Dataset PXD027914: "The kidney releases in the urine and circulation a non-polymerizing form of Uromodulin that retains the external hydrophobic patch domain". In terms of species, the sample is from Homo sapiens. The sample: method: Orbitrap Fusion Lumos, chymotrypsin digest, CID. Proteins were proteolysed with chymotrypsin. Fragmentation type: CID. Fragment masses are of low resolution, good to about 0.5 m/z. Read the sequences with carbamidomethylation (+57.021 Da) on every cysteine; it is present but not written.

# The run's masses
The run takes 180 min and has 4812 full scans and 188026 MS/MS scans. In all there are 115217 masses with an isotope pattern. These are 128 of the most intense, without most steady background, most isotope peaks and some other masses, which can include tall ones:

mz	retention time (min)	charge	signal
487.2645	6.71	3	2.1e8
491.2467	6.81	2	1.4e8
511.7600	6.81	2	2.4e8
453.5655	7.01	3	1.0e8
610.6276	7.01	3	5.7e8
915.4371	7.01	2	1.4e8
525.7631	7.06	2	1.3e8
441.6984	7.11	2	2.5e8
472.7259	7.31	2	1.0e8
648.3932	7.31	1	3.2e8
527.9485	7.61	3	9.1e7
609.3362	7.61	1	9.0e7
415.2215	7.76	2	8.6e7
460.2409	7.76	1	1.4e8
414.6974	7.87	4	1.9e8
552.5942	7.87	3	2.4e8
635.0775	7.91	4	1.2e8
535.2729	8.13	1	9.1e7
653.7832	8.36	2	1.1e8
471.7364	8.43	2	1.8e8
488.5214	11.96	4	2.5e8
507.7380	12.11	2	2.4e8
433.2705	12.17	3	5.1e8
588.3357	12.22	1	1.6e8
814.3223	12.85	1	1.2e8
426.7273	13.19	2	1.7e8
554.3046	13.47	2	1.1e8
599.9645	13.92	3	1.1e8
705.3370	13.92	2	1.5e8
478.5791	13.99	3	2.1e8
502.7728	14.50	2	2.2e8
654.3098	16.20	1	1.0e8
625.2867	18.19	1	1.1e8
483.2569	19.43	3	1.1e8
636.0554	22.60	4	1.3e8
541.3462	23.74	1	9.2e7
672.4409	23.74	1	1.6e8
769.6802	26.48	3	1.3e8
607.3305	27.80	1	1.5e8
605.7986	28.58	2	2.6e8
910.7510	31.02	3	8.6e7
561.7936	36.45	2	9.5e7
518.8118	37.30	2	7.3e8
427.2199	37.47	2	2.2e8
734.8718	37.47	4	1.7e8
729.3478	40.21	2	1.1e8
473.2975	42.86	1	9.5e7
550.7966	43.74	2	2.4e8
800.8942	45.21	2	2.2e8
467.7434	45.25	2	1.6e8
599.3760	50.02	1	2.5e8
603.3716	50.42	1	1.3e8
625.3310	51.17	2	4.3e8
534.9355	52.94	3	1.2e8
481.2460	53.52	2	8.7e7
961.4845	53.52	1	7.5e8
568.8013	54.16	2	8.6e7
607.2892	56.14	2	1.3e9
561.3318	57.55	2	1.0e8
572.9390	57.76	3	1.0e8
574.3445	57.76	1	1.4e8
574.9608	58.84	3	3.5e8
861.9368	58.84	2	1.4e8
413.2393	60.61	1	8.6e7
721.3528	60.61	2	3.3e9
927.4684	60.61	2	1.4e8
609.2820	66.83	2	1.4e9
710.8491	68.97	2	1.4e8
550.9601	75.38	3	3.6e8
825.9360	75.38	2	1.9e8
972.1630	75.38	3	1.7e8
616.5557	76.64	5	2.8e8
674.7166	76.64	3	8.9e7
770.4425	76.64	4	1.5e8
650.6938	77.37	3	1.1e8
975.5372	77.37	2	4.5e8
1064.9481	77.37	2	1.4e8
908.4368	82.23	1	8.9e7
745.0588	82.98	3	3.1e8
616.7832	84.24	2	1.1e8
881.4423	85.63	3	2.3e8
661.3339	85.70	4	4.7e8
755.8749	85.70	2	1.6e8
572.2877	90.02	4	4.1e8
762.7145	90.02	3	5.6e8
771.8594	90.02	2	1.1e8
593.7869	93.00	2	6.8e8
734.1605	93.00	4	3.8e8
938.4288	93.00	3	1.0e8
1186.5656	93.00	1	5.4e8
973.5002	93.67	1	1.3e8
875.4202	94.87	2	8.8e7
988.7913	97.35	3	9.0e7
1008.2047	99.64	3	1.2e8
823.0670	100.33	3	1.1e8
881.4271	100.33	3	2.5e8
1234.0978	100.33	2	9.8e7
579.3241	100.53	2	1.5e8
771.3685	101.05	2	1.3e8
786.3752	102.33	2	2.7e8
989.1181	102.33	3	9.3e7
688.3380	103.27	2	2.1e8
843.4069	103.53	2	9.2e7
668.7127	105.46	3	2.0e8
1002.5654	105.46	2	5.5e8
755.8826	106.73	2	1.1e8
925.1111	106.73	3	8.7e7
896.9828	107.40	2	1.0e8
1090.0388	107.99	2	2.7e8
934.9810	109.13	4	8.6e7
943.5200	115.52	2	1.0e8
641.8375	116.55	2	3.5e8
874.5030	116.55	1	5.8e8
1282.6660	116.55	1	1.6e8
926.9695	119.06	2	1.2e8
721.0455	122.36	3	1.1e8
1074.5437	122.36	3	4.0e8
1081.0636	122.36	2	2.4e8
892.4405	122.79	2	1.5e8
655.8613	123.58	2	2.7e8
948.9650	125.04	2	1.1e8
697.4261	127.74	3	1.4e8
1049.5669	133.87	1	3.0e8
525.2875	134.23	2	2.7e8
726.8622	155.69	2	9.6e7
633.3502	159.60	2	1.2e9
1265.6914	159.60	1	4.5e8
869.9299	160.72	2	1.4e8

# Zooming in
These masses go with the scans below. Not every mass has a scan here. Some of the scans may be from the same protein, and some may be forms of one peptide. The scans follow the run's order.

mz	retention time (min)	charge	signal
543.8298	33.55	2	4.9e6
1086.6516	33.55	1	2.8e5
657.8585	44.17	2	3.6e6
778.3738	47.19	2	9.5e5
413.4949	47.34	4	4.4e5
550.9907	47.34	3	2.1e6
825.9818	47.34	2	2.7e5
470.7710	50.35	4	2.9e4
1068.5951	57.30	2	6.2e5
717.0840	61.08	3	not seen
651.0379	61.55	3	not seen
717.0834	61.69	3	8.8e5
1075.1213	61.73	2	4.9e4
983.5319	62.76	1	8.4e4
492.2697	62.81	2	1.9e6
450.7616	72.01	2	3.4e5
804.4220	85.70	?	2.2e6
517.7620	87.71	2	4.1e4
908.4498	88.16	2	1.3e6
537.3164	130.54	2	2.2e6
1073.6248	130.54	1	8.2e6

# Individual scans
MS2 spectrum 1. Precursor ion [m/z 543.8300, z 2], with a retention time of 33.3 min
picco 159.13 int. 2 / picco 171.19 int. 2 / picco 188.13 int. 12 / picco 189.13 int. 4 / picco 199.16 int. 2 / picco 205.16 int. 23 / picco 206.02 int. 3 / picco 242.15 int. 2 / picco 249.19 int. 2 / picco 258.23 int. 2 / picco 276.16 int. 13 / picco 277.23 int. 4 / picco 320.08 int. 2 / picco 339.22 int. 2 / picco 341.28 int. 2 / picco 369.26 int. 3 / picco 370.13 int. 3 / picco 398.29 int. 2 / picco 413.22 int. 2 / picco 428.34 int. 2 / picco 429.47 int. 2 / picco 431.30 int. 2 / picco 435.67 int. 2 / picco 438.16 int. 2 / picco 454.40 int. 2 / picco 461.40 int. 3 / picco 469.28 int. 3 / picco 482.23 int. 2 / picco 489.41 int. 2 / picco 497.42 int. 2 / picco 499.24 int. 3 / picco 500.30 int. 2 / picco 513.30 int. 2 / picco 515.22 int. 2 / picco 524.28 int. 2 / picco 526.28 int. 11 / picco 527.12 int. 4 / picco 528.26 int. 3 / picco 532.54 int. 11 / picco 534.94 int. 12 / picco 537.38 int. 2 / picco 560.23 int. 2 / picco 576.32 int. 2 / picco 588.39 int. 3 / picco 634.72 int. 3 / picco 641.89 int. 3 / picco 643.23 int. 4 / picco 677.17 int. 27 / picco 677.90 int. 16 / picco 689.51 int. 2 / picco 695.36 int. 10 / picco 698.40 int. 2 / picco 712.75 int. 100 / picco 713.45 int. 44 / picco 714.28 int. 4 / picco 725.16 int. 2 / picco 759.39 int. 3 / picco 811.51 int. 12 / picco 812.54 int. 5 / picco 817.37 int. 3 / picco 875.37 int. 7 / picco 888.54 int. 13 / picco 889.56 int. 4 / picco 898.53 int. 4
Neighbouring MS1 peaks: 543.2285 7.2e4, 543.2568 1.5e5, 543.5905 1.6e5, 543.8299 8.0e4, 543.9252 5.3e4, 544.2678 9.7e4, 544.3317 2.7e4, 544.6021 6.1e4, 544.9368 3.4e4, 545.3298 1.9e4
Top candidate: VVAQTKAISGL
Assignment confidence: 99%
Fragment assignments:
189.13 → y2
199.16 → b2
276.16 → y3
398.29 → b4
482.23 → b5-NH3
499.24 → b5
534.94 → precursor-H2O²⁺
588.39 → y6
689.51 → y7
698.40 → b7
811.51 → b8
812.54 → b8+i
888.54 → y9
889.56 → y9+i
898.53 → b9

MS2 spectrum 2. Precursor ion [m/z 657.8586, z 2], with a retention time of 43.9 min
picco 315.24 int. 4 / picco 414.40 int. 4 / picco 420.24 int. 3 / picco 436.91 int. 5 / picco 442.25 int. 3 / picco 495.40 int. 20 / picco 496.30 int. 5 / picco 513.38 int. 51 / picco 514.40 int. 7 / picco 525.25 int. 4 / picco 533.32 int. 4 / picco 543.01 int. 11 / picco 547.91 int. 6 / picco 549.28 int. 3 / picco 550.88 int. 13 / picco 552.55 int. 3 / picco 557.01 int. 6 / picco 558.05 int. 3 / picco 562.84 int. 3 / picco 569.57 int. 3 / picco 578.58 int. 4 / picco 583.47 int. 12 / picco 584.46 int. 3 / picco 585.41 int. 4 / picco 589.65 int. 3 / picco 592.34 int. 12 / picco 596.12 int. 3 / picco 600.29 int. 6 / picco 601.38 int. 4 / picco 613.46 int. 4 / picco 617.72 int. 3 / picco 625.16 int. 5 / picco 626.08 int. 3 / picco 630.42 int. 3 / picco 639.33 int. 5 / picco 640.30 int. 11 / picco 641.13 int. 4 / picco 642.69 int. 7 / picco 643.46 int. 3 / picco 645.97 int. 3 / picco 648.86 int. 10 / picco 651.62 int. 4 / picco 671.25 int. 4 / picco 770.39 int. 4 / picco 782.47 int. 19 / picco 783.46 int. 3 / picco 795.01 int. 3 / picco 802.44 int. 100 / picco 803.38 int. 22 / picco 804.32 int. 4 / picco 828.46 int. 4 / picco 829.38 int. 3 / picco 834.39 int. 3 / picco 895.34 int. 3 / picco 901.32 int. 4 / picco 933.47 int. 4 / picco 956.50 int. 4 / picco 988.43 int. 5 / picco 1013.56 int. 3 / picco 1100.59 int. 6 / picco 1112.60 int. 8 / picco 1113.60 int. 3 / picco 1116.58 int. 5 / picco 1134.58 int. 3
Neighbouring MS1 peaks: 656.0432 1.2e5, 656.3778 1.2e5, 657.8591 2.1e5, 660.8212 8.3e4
Top candidate: VVKSVPGCEGVAL
Assignment confidence: 99%
Fragment assignments:
495.40 → b5-H2O
513.38 → b5
514.40 → b5+i
583.47 → b12-H2O²⁺
592.34 → b6-H2O or b12²⁺
648.86 → precursor-H2O²⁺
802.44 → y8
803.38 → y8+i
956.50 → b9
988.43 → y10
1013.56 → b10
1112.60 → b11
1113.60 → b11+i
1116.58 → y11

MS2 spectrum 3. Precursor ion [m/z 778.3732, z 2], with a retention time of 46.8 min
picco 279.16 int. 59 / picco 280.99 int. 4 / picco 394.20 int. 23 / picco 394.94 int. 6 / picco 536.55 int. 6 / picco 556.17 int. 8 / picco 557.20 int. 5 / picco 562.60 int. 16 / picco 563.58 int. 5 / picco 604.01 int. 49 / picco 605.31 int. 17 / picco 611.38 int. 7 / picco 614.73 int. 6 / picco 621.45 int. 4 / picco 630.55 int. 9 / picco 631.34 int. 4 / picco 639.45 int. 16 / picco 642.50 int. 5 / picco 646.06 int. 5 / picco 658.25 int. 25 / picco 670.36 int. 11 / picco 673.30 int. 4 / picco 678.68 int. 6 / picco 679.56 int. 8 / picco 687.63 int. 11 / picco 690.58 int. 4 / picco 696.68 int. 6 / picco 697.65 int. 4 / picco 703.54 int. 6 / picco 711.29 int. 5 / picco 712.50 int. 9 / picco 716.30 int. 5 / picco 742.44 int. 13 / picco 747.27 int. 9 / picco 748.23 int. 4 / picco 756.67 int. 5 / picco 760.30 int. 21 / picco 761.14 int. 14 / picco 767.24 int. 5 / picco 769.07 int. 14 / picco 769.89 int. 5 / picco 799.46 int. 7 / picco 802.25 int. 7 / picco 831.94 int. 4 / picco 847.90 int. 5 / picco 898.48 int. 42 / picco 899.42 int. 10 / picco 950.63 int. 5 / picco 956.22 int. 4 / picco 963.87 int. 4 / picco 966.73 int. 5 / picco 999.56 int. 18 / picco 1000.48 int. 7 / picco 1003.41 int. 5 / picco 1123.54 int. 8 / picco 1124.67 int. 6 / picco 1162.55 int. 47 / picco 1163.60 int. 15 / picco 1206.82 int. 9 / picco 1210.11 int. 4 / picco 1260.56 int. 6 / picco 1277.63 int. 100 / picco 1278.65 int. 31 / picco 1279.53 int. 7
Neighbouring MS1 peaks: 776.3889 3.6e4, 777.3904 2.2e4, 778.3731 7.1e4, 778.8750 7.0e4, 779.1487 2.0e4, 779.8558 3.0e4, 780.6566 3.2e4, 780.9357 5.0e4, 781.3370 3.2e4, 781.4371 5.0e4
Top candidate: GTGAIRNEVTYDPY
Assignment confidence: 99%
Fragment assignments:
279.16 → y2
394.20 → y3
557.20 → y4
639.45 → b12²⁺
658.25 → y5
670.36 → b7
799.46 → b8
898.48 → b9
899.42 → b9+i
999.56 → b10
1162.55 → b11
1163.60 → b11+i
1260.56 → b12-NH3
1277.63 → b12
1278.65 → b12+i

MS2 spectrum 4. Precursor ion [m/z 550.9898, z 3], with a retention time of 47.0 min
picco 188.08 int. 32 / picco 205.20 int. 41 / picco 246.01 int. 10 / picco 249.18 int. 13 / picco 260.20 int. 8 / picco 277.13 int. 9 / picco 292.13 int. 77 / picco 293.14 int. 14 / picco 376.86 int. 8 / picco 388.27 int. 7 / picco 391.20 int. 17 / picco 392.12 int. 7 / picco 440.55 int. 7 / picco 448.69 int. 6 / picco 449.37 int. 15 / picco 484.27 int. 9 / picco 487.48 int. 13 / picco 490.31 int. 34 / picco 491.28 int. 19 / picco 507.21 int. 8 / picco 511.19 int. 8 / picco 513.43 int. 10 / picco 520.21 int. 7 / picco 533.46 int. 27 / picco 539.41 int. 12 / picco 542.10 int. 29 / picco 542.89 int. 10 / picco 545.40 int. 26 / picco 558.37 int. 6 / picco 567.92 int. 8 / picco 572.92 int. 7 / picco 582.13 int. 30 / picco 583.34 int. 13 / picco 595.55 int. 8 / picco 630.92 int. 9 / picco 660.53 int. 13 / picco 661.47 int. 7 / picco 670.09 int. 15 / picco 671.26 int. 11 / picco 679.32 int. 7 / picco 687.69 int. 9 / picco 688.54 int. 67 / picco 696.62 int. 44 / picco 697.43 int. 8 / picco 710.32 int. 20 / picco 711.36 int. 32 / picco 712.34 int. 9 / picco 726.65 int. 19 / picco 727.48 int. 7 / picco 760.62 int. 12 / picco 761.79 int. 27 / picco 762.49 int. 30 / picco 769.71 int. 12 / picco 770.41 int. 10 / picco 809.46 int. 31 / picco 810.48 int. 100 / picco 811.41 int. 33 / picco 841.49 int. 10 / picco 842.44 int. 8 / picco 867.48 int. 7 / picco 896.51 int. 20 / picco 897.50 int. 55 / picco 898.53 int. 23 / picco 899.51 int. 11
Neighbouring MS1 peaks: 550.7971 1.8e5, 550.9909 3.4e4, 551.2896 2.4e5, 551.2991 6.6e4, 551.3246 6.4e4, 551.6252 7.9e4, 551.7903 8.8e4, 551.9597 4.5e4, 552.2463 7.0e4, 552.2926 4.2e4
Top candidate: KAISGLTIDGHAVGAKL
Assignment confidence: 99%
Fragment assignments:
260.20 → y2
376.86 → y8²⁺
388.27 → y4
487.48 → y5
558.37 → y6
670.09 → y14²⁺
696.62 → b15²⁺
726.65 → y15²⁺
760.62 → b16²⁺
761.79 → y16²⁺
867.48 → y9

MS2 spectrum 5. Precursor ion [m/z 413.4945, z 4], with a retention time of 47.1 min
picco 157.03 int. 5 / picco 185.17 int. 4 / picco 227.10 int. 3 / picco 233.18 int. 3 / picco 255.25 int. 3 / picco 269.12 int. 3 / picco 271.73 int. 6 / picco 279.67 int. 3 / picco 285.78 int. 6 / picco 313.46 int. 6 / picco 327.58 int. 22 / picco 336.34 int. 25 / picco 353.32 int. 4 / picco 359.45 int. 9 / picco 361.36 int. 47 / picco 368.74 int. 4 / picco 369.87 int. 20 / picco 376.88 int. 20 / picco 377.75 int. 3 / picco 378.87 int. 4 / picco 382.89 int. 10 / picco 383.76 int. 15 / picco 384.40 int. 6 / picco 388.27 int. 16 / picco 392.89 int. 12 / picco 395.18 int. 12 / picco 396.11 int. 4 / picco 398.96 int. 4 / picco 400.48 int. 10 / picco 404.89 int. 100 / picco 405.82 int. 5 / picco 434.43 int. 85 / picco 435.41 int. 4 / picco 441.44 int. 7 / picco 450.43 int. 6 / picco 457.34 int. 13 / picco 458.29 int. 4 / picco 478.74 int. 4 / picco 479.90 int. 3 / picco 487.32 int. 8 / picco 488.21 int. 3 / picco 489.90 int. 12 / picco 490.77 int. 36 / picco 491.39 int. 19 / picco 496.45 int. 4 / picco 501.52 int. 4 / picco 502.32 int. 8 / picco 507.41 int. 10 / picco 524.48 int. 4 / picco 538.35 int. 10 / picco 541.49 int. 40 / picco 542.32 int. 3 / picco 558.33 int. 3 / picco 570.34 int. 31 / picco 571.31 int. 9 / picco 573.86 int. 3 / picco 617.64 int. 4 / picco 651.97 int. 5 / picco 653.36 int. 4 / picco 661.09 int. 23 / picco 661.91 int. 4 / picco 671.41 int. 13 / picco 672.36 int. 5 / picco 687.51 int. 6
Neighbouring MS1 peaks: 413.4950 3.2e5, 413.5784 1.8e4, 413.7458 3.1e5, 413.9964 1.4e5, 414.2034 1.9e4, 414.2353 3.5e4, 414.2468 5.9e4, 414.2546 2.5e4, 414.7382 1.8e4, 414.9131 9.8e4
The same neutral mass as scan 4, in a different charge state and at about the same time. Recurring here: scan 4's y4, y5, y6 and y8²⁺.
Top candidate: KAISGLTIDGHAVGAKL
Assignment confidence: 99%
Fragment assignments:
336.34 → b7²⁺
361.36 → y11³⁺
376.88 → y8²⁺
383.76 → b8-H2O²⁺
388.27 → y4
392.89 → b8²⁺
434.43 → y9²⁺
457.34 → b5
458.29 → b5+i
487.32 → y5
488.21 → y5+i
490.77 → y10²⁺
507.41 → b16³⁺
538.35 → b11-H2O²⁺
541.49 → y11²⁺
558.33 → y6
570.34 → b6
571.31 → b6+i
661.09 → b14²⁺ or y14-H2O²⁺
671.41 → b7
672.36 → b7+i

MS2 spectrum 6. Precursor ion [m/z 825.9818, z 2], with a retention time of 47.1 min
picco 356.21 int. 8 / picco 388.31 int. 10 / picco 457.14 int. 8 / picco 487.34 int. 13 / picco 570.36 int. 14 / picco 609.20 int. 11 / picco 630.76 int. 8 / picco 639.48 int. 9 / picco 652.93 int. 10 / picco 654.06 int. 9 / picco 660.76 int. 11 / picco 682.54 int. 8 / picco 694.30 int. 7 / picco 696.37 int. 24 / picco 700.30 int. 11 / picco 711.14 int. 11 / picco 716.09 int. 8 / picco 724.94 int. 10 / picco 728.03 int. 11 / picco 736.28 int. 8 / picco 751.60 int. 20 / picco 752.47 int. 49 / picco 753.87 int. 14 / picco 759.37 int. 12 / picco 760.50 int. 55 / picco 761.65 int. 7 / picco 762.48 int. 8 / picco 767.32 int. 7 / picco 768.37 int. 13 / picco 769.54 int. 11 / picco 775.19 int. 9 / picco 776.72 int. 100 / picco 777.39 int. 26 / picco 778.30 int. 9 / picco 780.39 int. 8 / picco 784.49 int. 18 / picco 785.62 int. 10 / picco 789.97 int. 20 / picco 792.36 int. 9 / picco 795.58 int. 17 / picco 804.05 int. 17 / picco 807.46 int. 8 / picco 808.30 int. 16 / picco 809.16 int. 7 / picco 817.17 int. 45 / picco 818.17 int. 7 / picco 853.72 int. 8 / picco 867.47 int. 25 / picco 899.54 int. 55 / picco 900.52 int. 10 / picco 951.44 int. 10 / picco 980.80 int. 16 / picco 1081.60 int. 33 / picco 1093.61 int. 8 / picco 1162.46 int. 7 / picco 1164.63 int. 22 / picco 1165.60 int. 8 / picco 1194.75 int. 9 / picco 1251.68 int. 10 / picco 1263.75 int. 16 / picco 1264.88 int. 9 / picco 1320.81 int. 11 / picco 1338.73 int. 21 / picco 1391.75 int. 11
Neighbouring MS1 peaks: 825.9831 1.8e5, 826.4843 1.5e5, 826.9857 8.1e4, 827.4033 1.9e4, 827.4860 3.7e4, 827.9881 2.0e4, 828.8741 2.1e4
Same neutral mass as scan 5, at another charge and at about the same time. The peaks in common include scan 5's b5, b6, y4 and y5.
Top candidate: KAISGLTIDGHAVGAKL
Assignment confidence: 99%
Fragment assignments:
388.31 → y4
457.14 → b5
487.34 → y5
570.36 → b6
696.37 → b15²⁺
752.47 → y8
760.50 → b16²⁺
767.32 → b8-NH3
784.49 → b8
785.62 → b8+i
817.17 → precursor-H2O²⁺
867.47 → y9
899.54 → b9
900.52 → b9+i
1081.60 → y11
1093.61 → b11
1164.63 → b12
1165.60 → b12+i
1194.75 → y12
1251.68 → y13
1263.75 → b13
1264.88 → b13+i
1320.81 → b14
1338.73 → y14
1391.75 → b15

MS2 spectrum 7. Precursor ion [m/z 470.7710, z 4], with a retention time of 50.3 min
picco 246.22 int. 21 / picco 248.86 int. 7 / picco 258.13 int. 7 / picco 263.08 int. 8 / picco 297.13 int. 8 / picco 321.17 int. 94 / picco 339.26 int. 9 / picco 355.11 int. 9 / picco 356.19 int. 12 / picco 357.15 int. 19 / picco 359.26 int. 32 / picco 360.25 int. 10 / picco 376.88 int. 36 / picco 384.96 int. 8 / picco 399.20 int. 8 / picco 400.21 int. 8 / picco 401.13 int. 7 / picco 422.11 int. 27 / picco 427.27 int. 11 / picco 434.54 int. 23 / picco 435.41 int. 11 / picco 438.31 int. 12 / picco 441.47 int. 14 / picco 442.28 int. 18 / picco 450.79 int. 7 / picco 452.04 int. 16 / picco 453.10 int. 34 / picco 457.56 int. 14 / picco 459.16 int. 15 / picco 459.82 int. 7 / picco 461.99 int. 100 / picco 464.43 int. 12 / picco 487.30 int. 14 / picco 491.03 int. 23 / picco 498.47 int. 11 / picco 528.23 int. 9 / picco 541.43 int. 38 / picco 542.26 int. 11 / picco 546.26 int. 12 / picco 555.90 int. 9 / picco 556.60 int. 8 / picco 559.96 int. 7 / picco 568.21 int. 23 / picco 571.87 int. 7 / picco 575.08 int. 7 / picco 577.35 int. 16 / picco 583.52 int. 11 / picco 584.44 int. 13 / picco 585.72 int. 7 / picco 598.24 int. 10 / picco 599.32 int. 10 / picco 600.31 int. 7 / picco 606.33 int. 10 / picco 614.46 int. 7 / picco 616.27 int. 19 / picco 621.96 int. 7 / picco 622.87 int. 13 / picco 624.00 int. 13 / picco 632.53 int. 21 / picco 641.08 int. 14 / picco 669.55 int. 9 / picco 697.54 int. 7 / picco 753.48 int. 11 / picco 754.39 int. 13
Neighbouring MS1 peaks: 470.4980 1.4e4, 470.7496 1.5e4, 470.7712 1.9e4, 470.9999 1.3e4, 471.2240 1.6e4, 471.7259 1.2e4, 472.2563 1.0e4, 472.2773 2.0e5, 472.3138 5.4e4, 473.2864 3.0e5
Against scan 5, this peptide measures about 229.11 Da heavier. The peaks in common include that scan's y5, y8²⁺, y9²⁺, y10²⁺ and y11²⁺. Shifted by that mass, divided by the ion's charge: scan 5's b7²⁺ to 450.79 (b9²⁺ here).
Top candidate: QTKAISGLTIDGHAVGAKL
Assignment confidence: 99%
Fragment assignments:
376.88 → y8²⁺
434.54 → y9²⁺
450.79 → b9²⁺
487.30 → y5
491.03 → y10²⁺
541.43 → y11²⁺
697.54 → b14²⁺

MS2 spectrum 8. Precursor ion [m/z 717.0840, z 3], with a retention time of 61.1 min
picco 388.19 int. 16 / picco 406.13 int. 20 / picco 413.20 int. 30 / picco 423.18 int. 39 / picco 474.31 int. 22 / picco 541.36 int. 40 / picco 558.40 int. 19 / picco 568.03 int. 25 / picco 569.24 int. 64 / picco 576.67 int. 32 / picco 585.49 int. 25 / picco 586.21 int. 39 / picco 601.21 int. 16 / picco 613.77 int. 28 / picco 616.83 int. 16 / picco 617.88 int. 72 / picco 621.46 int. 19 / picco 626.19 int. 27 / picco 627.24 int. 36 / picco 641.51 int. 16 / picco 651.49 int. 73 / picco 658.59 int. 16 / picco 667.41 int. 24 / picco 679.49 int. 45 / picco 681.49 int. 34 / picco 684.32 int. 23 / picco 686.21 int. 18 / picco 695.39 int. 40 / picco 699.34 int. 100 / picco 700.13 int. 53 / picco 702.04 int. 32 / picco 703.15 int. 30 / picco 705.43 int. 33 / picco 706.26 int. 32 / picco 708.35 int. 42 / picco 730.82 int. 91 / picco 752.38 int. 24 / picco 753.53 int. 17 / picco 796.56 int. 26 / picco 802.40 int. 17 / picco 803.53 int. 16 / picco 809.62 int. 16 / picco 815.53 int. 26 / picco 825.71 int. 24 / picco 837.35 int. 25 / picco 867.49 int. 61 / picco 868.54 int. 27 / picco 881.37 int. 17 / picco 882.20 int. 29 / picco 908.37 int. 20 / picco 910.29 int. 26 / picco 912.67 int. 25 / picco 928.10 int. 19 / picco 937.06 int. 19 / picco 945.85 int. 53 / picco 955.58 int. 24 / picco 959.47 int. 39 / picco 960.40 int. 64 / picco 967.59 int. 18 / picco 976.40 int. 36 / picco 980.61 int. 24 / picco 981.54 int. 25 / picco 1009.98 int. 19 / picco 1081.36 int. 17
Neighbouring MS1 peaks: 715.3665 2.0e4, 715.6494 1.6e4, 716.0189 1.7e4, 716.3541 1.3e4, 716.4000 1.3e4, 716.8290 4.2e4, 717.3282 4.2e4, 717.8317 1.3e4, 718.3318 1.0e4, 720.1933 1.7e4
Compared with scan 6, this peptide measures about 498.28 Da heavier. Shared peaks include that scan's y4, y8 and y9. Moved by the same mass, divided by the ion's charge: that scan's b5 to 955.58 (b10 here), b15²⁺ to 945.85 (b20²⁺ here).
Top candidate: VVAQTKAISGLTIDGHAVGAKL
Assignment confidence: 99%
Fragment assignments:
388.19 → y4
541.36 → y11²⁺
558.40 → y6
585.49 → b12²⁺
626.19 → y13²⁺
627.24 → b6
684.32 → y21³⁺
695.39 → y7
699.34 → b14²⁺
752.38 → y8
796.56 → b16²⁺
867.49 → y9
868.54 → y9+i
881.37 → b18²⁺ or b9-NH3
910.29 → b19²⁺
945.85 → b20²⁺
955.58 → b10
976.40 → y20²⁺
980.61 → y10

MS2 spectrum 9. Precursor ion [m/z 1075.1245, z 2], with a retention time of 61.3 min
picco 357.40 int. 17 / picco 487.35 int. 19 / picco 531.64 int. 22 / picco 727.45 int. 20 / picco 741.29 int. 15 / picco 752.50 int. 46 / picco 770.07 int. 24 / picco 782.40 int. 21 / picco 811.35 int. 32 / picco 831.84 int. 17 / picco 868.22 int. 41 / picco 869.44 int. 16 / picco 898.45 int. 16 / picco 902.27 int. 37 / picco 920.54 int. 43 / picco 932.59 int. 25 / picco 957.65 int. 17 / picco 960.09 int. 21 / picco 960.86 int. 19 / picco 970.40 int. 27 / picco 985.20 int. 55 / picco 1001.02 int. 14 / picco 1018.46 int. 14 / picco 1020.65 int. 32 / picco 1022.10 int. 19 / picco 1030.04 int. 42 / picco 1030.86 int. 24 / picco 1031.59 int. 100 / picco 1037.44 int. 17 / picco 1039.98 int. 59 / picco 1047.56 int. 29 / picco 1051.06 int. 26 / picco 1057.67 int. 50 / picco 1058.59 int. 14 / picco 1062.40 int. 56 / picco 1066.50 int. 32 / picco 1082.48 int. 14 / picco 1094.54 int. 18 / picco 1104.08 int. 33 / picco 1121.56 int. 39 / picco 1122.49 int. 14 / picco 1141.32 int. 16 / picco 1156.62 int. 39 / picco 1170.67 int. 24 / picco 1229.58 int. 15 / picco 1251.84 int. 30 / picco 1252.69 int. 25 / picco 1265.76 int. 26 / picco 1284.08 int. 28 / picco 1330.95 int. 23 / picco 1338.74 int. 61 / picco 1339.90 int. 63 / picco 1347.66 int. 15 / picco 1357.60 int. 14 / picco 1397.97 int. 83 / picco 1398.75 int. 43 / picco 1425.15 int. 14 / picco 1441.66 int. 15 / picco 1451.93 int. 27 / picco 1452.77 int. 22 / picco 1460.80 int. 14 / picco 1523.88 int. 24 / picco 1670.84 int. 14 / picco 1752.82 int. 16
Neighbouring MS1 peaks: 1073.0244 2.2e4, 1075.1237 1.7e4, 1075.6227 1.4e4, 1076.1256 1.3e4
Against scan 6, the neutral mass is about 498.29 Da heavier. Shared peaks include scan 6's y5, y8, y13 and y14. Shifted by that mass: scan 6's b9 to 1397.97 (b14 here).
Top candidate: VVAQTKAISGLTIDGHAVGAKL
Assignment confidence: 90%
Fragment assignments:
487.35 → y5
752.50 → y8
811.35 → b8
898.45 → b9
1066.50 → precursor-H2O²⁺
1251.84 → y13
1252.69 → y13+i
1265.76 → b13-NH3
1338.74 → y14
1339.90 → y14+i
1397.97 → b14
1451.93 → y15
1452.77 → y15+i

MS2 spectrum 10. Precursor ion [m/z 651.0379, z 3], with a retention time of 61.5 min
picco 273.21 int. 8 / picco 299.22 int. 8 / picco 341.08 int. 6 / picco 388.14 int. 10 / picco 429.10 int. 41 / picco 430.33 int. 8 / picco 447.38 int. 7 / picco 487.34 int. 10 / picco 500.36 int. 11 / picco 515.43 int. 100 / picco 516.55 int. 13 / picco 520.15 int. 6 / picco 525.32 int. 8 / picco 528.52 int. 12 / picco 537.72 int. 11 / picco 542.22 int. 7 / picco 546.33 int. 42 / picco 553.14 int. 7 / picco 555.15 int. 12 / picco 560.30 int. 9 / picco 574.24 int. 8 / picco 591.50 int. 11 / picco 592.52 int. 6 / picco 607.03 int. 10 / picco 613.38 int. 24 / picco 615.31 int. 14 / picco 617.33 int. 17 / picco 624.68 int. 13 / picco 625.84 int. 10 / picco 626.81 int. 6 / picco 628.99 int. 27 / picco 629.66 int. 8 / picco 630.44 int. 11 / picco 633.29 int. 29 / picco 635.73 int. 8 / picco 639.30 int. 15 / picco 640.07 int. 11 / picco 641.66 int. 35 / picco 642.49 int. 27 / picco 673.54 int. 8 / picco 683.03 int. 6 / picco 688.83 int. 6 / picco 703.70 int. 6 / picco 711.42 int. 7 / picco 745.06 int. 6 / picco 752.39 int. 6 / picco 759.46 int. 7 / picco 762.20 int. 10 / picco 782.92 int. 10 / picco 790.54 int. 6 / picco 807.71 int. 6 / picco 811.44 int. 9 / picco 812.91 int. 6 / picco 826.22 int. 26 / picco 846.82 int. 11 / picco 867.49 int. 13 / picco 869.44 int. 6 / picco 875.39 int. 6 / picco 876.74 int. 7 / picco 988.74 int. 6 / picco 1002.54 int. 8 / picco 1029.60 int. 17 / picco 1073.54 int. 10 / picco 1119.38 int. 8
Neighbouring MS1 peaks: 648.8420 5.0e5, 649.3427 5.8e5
Against scan 8, the neutral mass is about 198.14 Da lighter. Shared peaks include scan 8's y4, y8 and y9. Moved by the same mass, divided by the ion's charge: scan 8's b6 to 429.10 (b4 here), b20²⁺ to 846.82 (b18²⁺ here).
Top candidate: AQTKAISGLTIDGHAVGAKL
Assignment confidence: 99%
Fragment assignments:
273.21 → a3
388.14 → y4
429.10 → b4
487.34 → y5
500.36 → b5
591.50 → b12-H2O²⁺
613.38 → b6
628.99 → b13²⁺
752.39 → y8
762.20 → y16²⁺
782.92 → b16²⁺
826.22 → y17²⁺
846.82 → b18²⁺
867.49 → y9
876.74 → y18²⁺

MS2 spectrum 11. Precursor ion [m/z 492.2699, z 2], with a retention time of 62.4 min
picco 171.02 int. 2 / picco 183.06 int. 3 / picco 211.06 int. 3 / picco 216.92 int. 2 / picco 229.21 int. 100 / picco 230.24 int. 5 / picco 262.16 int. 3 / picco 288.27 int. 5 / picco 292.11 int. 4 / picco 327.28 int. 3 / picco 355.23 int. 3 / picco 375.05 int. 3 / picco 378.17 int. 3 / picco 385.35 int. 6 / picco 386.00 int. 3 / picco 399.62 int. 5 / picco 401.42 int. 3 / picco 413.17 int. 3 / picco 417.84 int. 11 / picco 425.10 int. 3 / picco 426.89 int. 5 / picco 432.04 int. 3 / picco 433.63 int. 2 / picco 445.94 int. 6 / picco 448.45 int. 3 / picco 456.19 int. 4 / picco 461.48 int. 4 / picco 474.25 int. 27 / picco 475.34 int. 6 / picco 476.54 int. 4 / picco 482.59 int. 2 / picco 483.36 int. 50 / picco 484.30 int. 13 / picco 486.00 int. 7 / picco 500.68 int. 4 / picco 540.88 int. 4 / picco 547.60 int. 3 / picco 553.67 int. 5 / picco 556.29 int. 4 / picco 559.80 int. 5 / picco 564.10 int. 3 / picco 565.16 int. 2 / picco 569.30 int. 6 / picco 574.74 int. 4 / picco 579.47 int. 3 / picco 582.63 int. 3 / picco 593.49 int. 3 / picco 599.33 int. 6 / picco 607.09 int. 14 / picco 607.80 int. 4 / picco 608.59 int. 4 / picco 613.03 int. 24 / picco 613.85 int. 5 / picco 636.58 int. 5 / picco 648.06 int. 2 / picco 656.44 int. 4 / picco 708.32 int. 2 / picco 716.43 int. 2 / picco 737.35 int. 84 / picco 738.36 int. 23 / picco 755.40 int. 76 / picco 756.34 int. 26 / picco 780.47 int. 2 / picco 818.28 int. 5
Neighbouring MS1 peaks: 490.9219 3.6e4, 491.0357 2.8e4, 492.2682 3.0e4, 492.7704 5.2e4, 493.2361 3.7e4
Top candidate: EVRPSWPL
Assignment confidence: 99%
Fragment assignments:
229.21 → y2
385.35 → b3
417.84 → b7-H2O²⁺
483.36 → precursor-H2O²⁺
569.30 → b5
599.33 → y5
737.35 → b6-H2O
755.40 → y6
756.34 → y6+i

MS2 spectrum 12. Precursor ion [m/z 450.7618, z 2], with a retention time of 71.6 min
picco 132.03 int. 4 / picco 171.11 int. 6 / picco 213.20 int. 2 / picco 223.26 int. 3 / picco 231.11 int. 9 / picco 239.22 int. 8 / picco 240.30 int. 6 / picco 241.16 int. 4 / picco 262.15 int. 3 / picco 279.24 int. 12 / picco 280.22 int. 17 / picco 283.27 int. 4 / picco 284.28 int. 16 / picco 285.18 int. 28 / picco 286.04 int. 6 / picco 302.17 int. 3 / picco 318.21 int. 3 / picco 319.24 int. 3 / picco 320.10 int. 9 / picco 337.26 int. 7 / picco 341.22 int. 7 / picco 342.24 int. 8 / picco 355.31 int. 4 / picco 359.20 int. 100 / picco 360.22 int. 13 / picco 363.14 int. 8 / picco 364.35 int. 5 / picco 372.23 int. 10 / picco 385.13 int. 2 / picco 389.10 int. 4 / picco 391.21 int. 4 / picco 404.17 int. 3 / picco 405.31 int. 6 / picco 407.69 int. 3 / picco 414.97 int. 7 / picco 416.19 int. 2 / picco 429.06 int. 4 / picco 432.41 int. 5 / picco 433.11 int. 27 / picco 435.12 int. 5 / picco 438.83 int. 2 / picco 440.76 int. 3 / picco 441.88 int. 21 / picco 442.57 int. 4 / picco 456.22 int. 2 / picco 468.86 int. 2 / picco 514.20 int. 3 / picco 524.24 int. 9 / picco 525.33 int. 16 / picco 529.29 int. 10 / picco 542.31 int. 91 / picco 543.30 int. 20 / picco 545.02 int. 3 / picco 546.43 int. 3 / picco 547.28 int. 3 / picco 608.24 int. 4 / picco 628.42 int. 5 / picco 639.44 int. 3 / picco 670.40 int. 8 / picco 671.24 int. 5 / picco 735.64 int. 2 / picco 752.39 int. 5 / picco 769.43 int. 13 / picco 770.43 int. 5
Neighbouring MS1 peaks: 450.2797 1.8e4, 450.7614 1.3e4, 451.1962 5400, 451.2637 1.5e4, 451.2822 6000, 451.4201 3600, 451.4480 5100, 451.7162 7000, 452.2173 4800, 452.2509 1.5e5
Top candidate: SANVGIQVL
Assignment confidence: 95%
Fragment assignments:
132.03 → y1
213.20 → y2-H2O
231.11 → y2
341.22 → y3-H2O
342.24 → y3-NH3
359.20 → y3
360.22 → y3+i
372.23 → b4
441.88 → precursor-H2O²⁺
524.24 → b6-H2O
525.33 → b6-NH3
529.29 → y5
542.31 → b6
543.30 → b6+i
628.42 → y6
670.40 → b7
752.39 → b8-NH3
769.43 → b8
770.43 → b8+i

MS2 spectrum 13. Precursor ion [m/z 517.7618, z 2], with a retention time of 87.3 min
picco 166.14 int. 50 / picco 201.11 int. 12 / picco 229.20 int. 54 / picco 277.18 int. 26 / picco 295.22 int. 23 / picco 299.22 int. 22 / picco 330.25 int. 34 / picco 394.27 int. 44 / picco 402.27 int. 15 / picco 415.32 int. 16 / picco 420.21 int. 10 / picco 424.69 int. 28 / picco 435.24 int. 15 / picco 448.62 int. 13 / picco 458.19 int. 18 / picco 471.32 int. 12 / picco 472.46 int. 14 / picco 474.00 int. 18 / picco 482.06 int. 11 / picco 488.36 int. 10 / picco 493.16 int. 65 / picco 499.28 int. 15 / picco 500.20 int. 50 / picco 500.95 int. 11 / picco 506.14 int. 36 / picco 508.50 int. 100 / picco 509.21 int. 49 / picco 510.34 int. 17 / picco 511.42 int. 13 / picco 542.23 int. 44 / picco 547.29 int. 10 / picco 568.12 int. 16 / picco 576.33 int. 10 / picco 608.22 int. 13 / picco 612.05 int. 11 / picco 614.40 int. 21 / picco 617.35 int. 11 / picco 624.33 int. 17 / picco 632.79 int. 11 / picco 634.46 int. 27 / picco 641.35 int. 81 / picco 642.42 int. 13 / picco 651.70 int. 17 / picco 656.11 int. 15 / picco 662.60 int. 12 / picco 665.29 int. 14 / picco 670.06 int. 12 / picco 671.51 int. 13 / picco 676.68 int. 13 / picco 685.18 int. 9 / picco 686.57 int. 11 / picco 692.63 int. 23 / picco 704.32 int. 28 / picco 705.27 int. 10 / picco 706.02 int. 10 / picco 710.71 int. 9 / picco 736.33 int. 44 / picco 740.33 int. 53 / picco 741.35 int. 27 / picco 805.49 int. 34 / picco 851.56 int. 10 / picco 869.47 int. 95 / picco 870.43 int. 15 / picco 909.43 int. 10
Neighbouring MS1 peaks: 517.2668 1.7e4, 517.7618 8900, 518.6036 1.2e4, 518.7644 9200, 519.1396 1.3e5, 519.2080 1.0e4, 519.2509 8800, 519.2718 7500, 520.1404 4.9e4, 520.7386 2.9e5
Top candidate: GLQAGDVVEF
Assignment confidence: 99%
Fragment assignments:
166.14 → y1
277.18 → y2-H2O
295.22 → y2
299.22 → b3
394.27 → y3
493.16 → y4
508.50 → precursor-H2O²⁺
542.23 → b6
608.22 → y5
624.33 → b7-NH3
641.35 → b7
642.42 → b7+i
665.29 → y6
736.33 → y7
740.33 → b8
741.35 → b8+i
869.47 → b9
870.43 → b9+i

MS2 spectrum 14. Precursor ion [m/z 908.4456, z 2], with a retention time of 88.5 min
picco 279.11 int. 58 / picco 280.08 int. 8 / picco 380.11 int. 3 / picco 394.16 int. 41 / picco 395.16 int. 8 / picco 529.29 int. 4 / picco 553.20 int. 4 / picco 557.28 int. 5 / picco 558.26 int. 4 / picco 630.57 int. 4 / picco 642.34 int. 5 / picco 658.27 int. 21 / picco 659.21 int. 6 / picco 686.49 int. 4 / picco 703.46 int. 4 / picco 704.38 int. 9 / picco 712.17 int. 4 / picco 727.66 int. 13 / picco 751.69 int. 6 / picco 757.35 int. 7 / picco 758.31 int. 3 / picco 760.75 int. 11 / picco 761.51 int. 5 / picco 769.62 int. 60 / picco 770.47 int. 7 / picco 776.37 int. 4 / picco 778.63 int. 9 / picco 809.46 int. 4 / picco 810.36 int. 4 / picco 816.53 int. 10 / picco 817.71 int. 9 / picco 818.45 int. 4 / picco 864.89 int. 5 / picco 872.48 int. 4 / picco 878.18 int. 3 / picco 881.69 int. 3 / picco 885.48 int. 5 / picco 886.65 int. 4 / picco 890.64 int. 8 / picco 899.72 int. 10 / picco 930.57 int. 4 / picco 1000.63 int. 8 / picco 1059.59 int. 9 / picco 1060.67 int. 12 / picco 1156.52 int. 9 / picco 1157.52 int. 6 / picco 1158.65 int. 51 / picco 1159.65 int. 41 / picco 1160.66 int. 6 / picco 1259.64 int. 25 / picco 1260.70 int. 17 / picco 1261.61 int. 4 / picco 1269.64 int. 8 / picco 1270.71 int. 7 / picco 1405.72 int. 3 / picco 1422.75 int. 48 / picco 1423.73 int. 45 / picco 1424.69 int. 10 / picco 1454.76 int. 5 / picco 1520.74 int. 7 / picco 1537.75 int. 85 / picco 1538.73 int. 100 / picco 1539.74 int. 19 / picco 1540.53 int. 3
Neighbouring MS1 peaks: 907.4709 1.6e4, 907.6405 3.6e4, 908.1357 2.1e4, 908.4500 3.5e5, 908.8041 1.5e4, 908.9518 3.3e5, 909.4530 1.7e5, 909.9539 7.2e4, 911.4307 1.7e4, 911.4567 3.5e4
Relative to scan 3, this peptide measures about 260.14 Da heavier. The peaks in common include scan 3's y2, y3, y4 and y5. Shifted by that mass: scan 3's b7 to 930.57 (b9 here), b8 to 1059.59 (b10 here), b9 to 1158.65 (b11 here), b10 to 1259.64 (b12 here), b11 to 1422.75 (b13 here).
Top candidate: LFGTGAIRNEVTYDPY
Assignment confidence: 90%
Fragment assignments:
279.11 → y2
394.16 → y3
395.16 → y3+i
529.29 → b6-H2O
557.28 → y4
642.34 → b7-H2O
658.27 → y5
659.21 → y5+i
757.35 → y6
758.31 → y6+i
769.62 → b14²⁺ or y14-H2O²⁺
778.63 → y14²⁺
816.53 → b8
899.72 → precursor-H2O²⁺
930.57 → b9
1059.59 → b10
1156.52 → y9
1157.52 → y9+i
1158.65 → b11
1159.65 → b11+i
1259.64 → b12
1260.70 → b12+i
1269.64 → y10
1270.71 → y10+i
1405.72 → b13-NH3
1422.75 → b13
1423.73 → b13+i
1520.74 → b14-NH3
1537.75 → b14
1538.73 → y14-NH3
1539.74 → y14-NH3+i

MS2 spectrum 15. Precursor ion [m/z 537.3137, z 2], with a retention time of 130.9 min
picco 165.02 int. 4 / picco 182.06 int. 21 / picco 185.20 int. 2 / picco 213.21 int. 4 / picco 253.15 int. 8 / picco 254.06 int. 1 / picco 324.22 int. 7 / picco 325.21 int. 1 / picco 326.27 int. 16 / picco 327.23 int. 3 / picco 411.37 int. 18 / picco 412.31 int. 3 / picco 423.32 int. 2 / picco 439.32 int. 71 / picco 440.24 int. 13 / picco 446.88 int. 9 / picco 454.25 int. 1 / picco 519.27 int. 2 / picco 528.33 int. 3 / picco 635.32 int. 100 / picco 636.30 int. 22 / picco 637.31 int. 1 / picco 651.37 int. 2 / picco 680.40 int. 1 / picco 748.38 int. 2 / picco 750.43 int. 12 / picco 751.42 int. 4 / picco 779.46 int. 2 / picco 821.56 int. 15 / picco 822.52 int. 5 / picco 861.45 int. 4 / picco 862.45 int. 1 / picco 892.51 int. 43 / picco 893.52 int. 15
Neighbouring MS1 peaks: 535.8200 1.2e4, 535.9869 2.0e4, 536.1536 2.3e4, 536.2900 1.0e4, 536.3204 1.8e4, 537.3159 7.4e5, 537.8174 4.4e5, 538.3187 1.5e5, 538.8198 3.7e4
Top candidate: LVLIPDVAAY
Assignment confidence: 90%
Fragment assignments:
165.02 → y1-NH3
182.06 → y1
185.20 → a2
213.21 → b2
253.15 → y2
324.22 → y3
326.27 → b3
411.37 → a4
423.32 → y4
439.32 → b4
440.24 → b4+i
528.33 → precursor-H2O²⁺
635.32 → y6
636.30 → y6+i
651.37 → b6
750.43 → b7
751.42 → b7+i
821.56 → b8
822.52 → b8+i
861.45 → y8
862.45 → y8+i
892.51 → b9
893.52 → b9+i

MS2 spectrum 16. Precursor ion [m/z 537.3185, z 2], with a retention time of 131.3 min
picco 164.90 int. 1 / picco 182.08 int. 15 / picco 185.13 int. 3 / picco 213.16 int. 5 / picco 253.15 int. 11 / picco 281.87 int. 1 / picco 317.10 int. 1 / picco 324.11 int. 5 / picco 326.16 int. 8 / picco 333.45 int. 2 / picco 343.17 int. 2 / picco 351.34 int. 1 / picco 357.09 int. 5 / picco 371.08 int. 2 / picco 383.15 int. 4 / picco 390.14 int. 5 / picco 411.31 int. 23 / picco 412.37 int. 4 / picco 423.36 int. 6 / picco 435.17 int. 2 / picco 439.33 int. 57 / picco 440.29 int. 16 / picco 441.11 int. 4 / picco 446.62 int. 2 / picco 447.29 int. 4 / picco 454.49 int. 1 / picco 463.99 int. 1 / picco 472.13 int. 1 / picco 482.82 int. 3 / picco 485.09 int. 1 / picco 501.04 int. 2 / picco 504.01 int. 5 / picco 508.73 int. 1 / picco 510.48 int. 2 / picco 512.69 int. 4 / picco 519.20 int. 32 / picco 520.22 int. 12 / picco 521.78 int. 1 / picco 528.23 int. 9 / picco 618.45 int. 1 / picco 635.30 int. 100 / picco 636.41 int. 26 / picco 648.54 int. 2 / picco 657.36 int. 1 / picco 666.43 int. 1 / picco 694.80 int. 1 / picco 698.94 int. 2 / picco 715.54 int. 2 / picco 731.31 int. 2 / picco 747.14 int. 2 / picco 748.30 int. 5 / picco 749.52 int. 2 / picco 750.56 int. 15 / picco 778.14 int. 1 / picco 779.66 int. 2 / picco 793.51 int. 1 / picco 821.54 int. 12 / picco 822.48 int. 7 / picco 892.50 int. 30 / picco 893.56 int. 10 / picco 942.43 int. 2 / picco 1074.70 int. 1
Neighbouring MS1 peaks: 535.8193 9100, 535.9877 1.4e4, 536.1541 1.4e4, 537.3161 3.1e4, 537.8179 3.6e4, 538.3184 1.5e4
Same precursor as scan 15 and at about the same time. Recurring here: that scan's b7, b8, b9, y1, y2, y3, y4 and y6.
Top candidate: LVLIPDVAAY
Assignment confidence: 99%
Fragment assignments:
182.08 → y1
185.13 → a2
213.16 → b2
253.15 → y2
324.11 → y3
326.16 → b3
411.31 → a4
423.36 → y4
439.33 → b4
440.29 → b4+i
528.23 → precursor-H2O²⁺
635.30 → y6
636.41 → y6+i
748.30 → y7
750.56 → b7
821.54 → b8
822.48 → b8+i
892.50 → b9
893.56 → b9+i
942.43 → y9-H2O

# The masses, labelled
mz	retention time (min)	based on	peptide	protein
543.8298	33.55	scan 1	VVAQTKAISGL	FCGBP
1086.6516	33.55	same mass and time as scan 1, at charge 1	VVAQTKAISGL	FCGBP
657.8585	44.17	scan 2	VVKSVPGCEGVAL	FCGBP
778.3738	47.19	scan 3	GTGAIRNEVTYDPY	FCGBP
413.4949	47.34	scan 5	KAISGLTIDGHAVGAKL	FCGBP
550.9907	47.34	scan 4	KAISGLTIDGHAVGAKL	FCGBP
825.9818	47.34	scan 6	KAISGLTIDGHAVGAKL	FCGBP
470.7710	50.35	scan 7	QTKAISGLTIDGHAVGAKL	FCGBP
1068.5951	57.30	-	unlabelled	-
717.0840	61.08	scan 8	VVAQTKAISGLTIDGHAVGAKL	FCGBP
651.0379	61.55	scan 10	AQTKAISGLTIDGHAVGAKL	FCGBP
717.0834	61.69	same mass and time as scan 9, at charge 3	VVAQTKAISGLTIDGHAVGAKL	FCGBP
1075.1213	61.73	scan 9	VVAQTKAISGLTIDGHAVGAKL	FCGBP
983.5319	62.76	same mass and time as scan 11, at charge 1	EVRPSWPL	FCGBP
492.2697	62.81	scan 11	EVRPSWPL	FCGBP
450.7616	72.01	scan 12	SANVGIQVL	FCGBP
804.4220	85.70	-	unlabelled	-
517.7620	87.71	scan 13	GLQAGDVVEF	FCGBP
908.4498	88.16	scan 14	LFGTGAIRNEVTYDPY	FCGBP
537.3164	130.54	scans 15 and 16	LVLIPDVAAY	FCGBP
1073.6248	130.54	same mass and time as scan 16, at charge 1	LVLIPDVAAY	FCGBP

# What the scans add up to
- Scans 1, 2, 3, 4, 5, 6, 7, 8, 9, 10, 11, 12, 13, 14, 15 and 16: 12 peptides of IgGFc-binding protein (FCGBP, Q9Y6R7). These scans cover residues 288-305, 308-342 and 347-381 of its 5405 residues.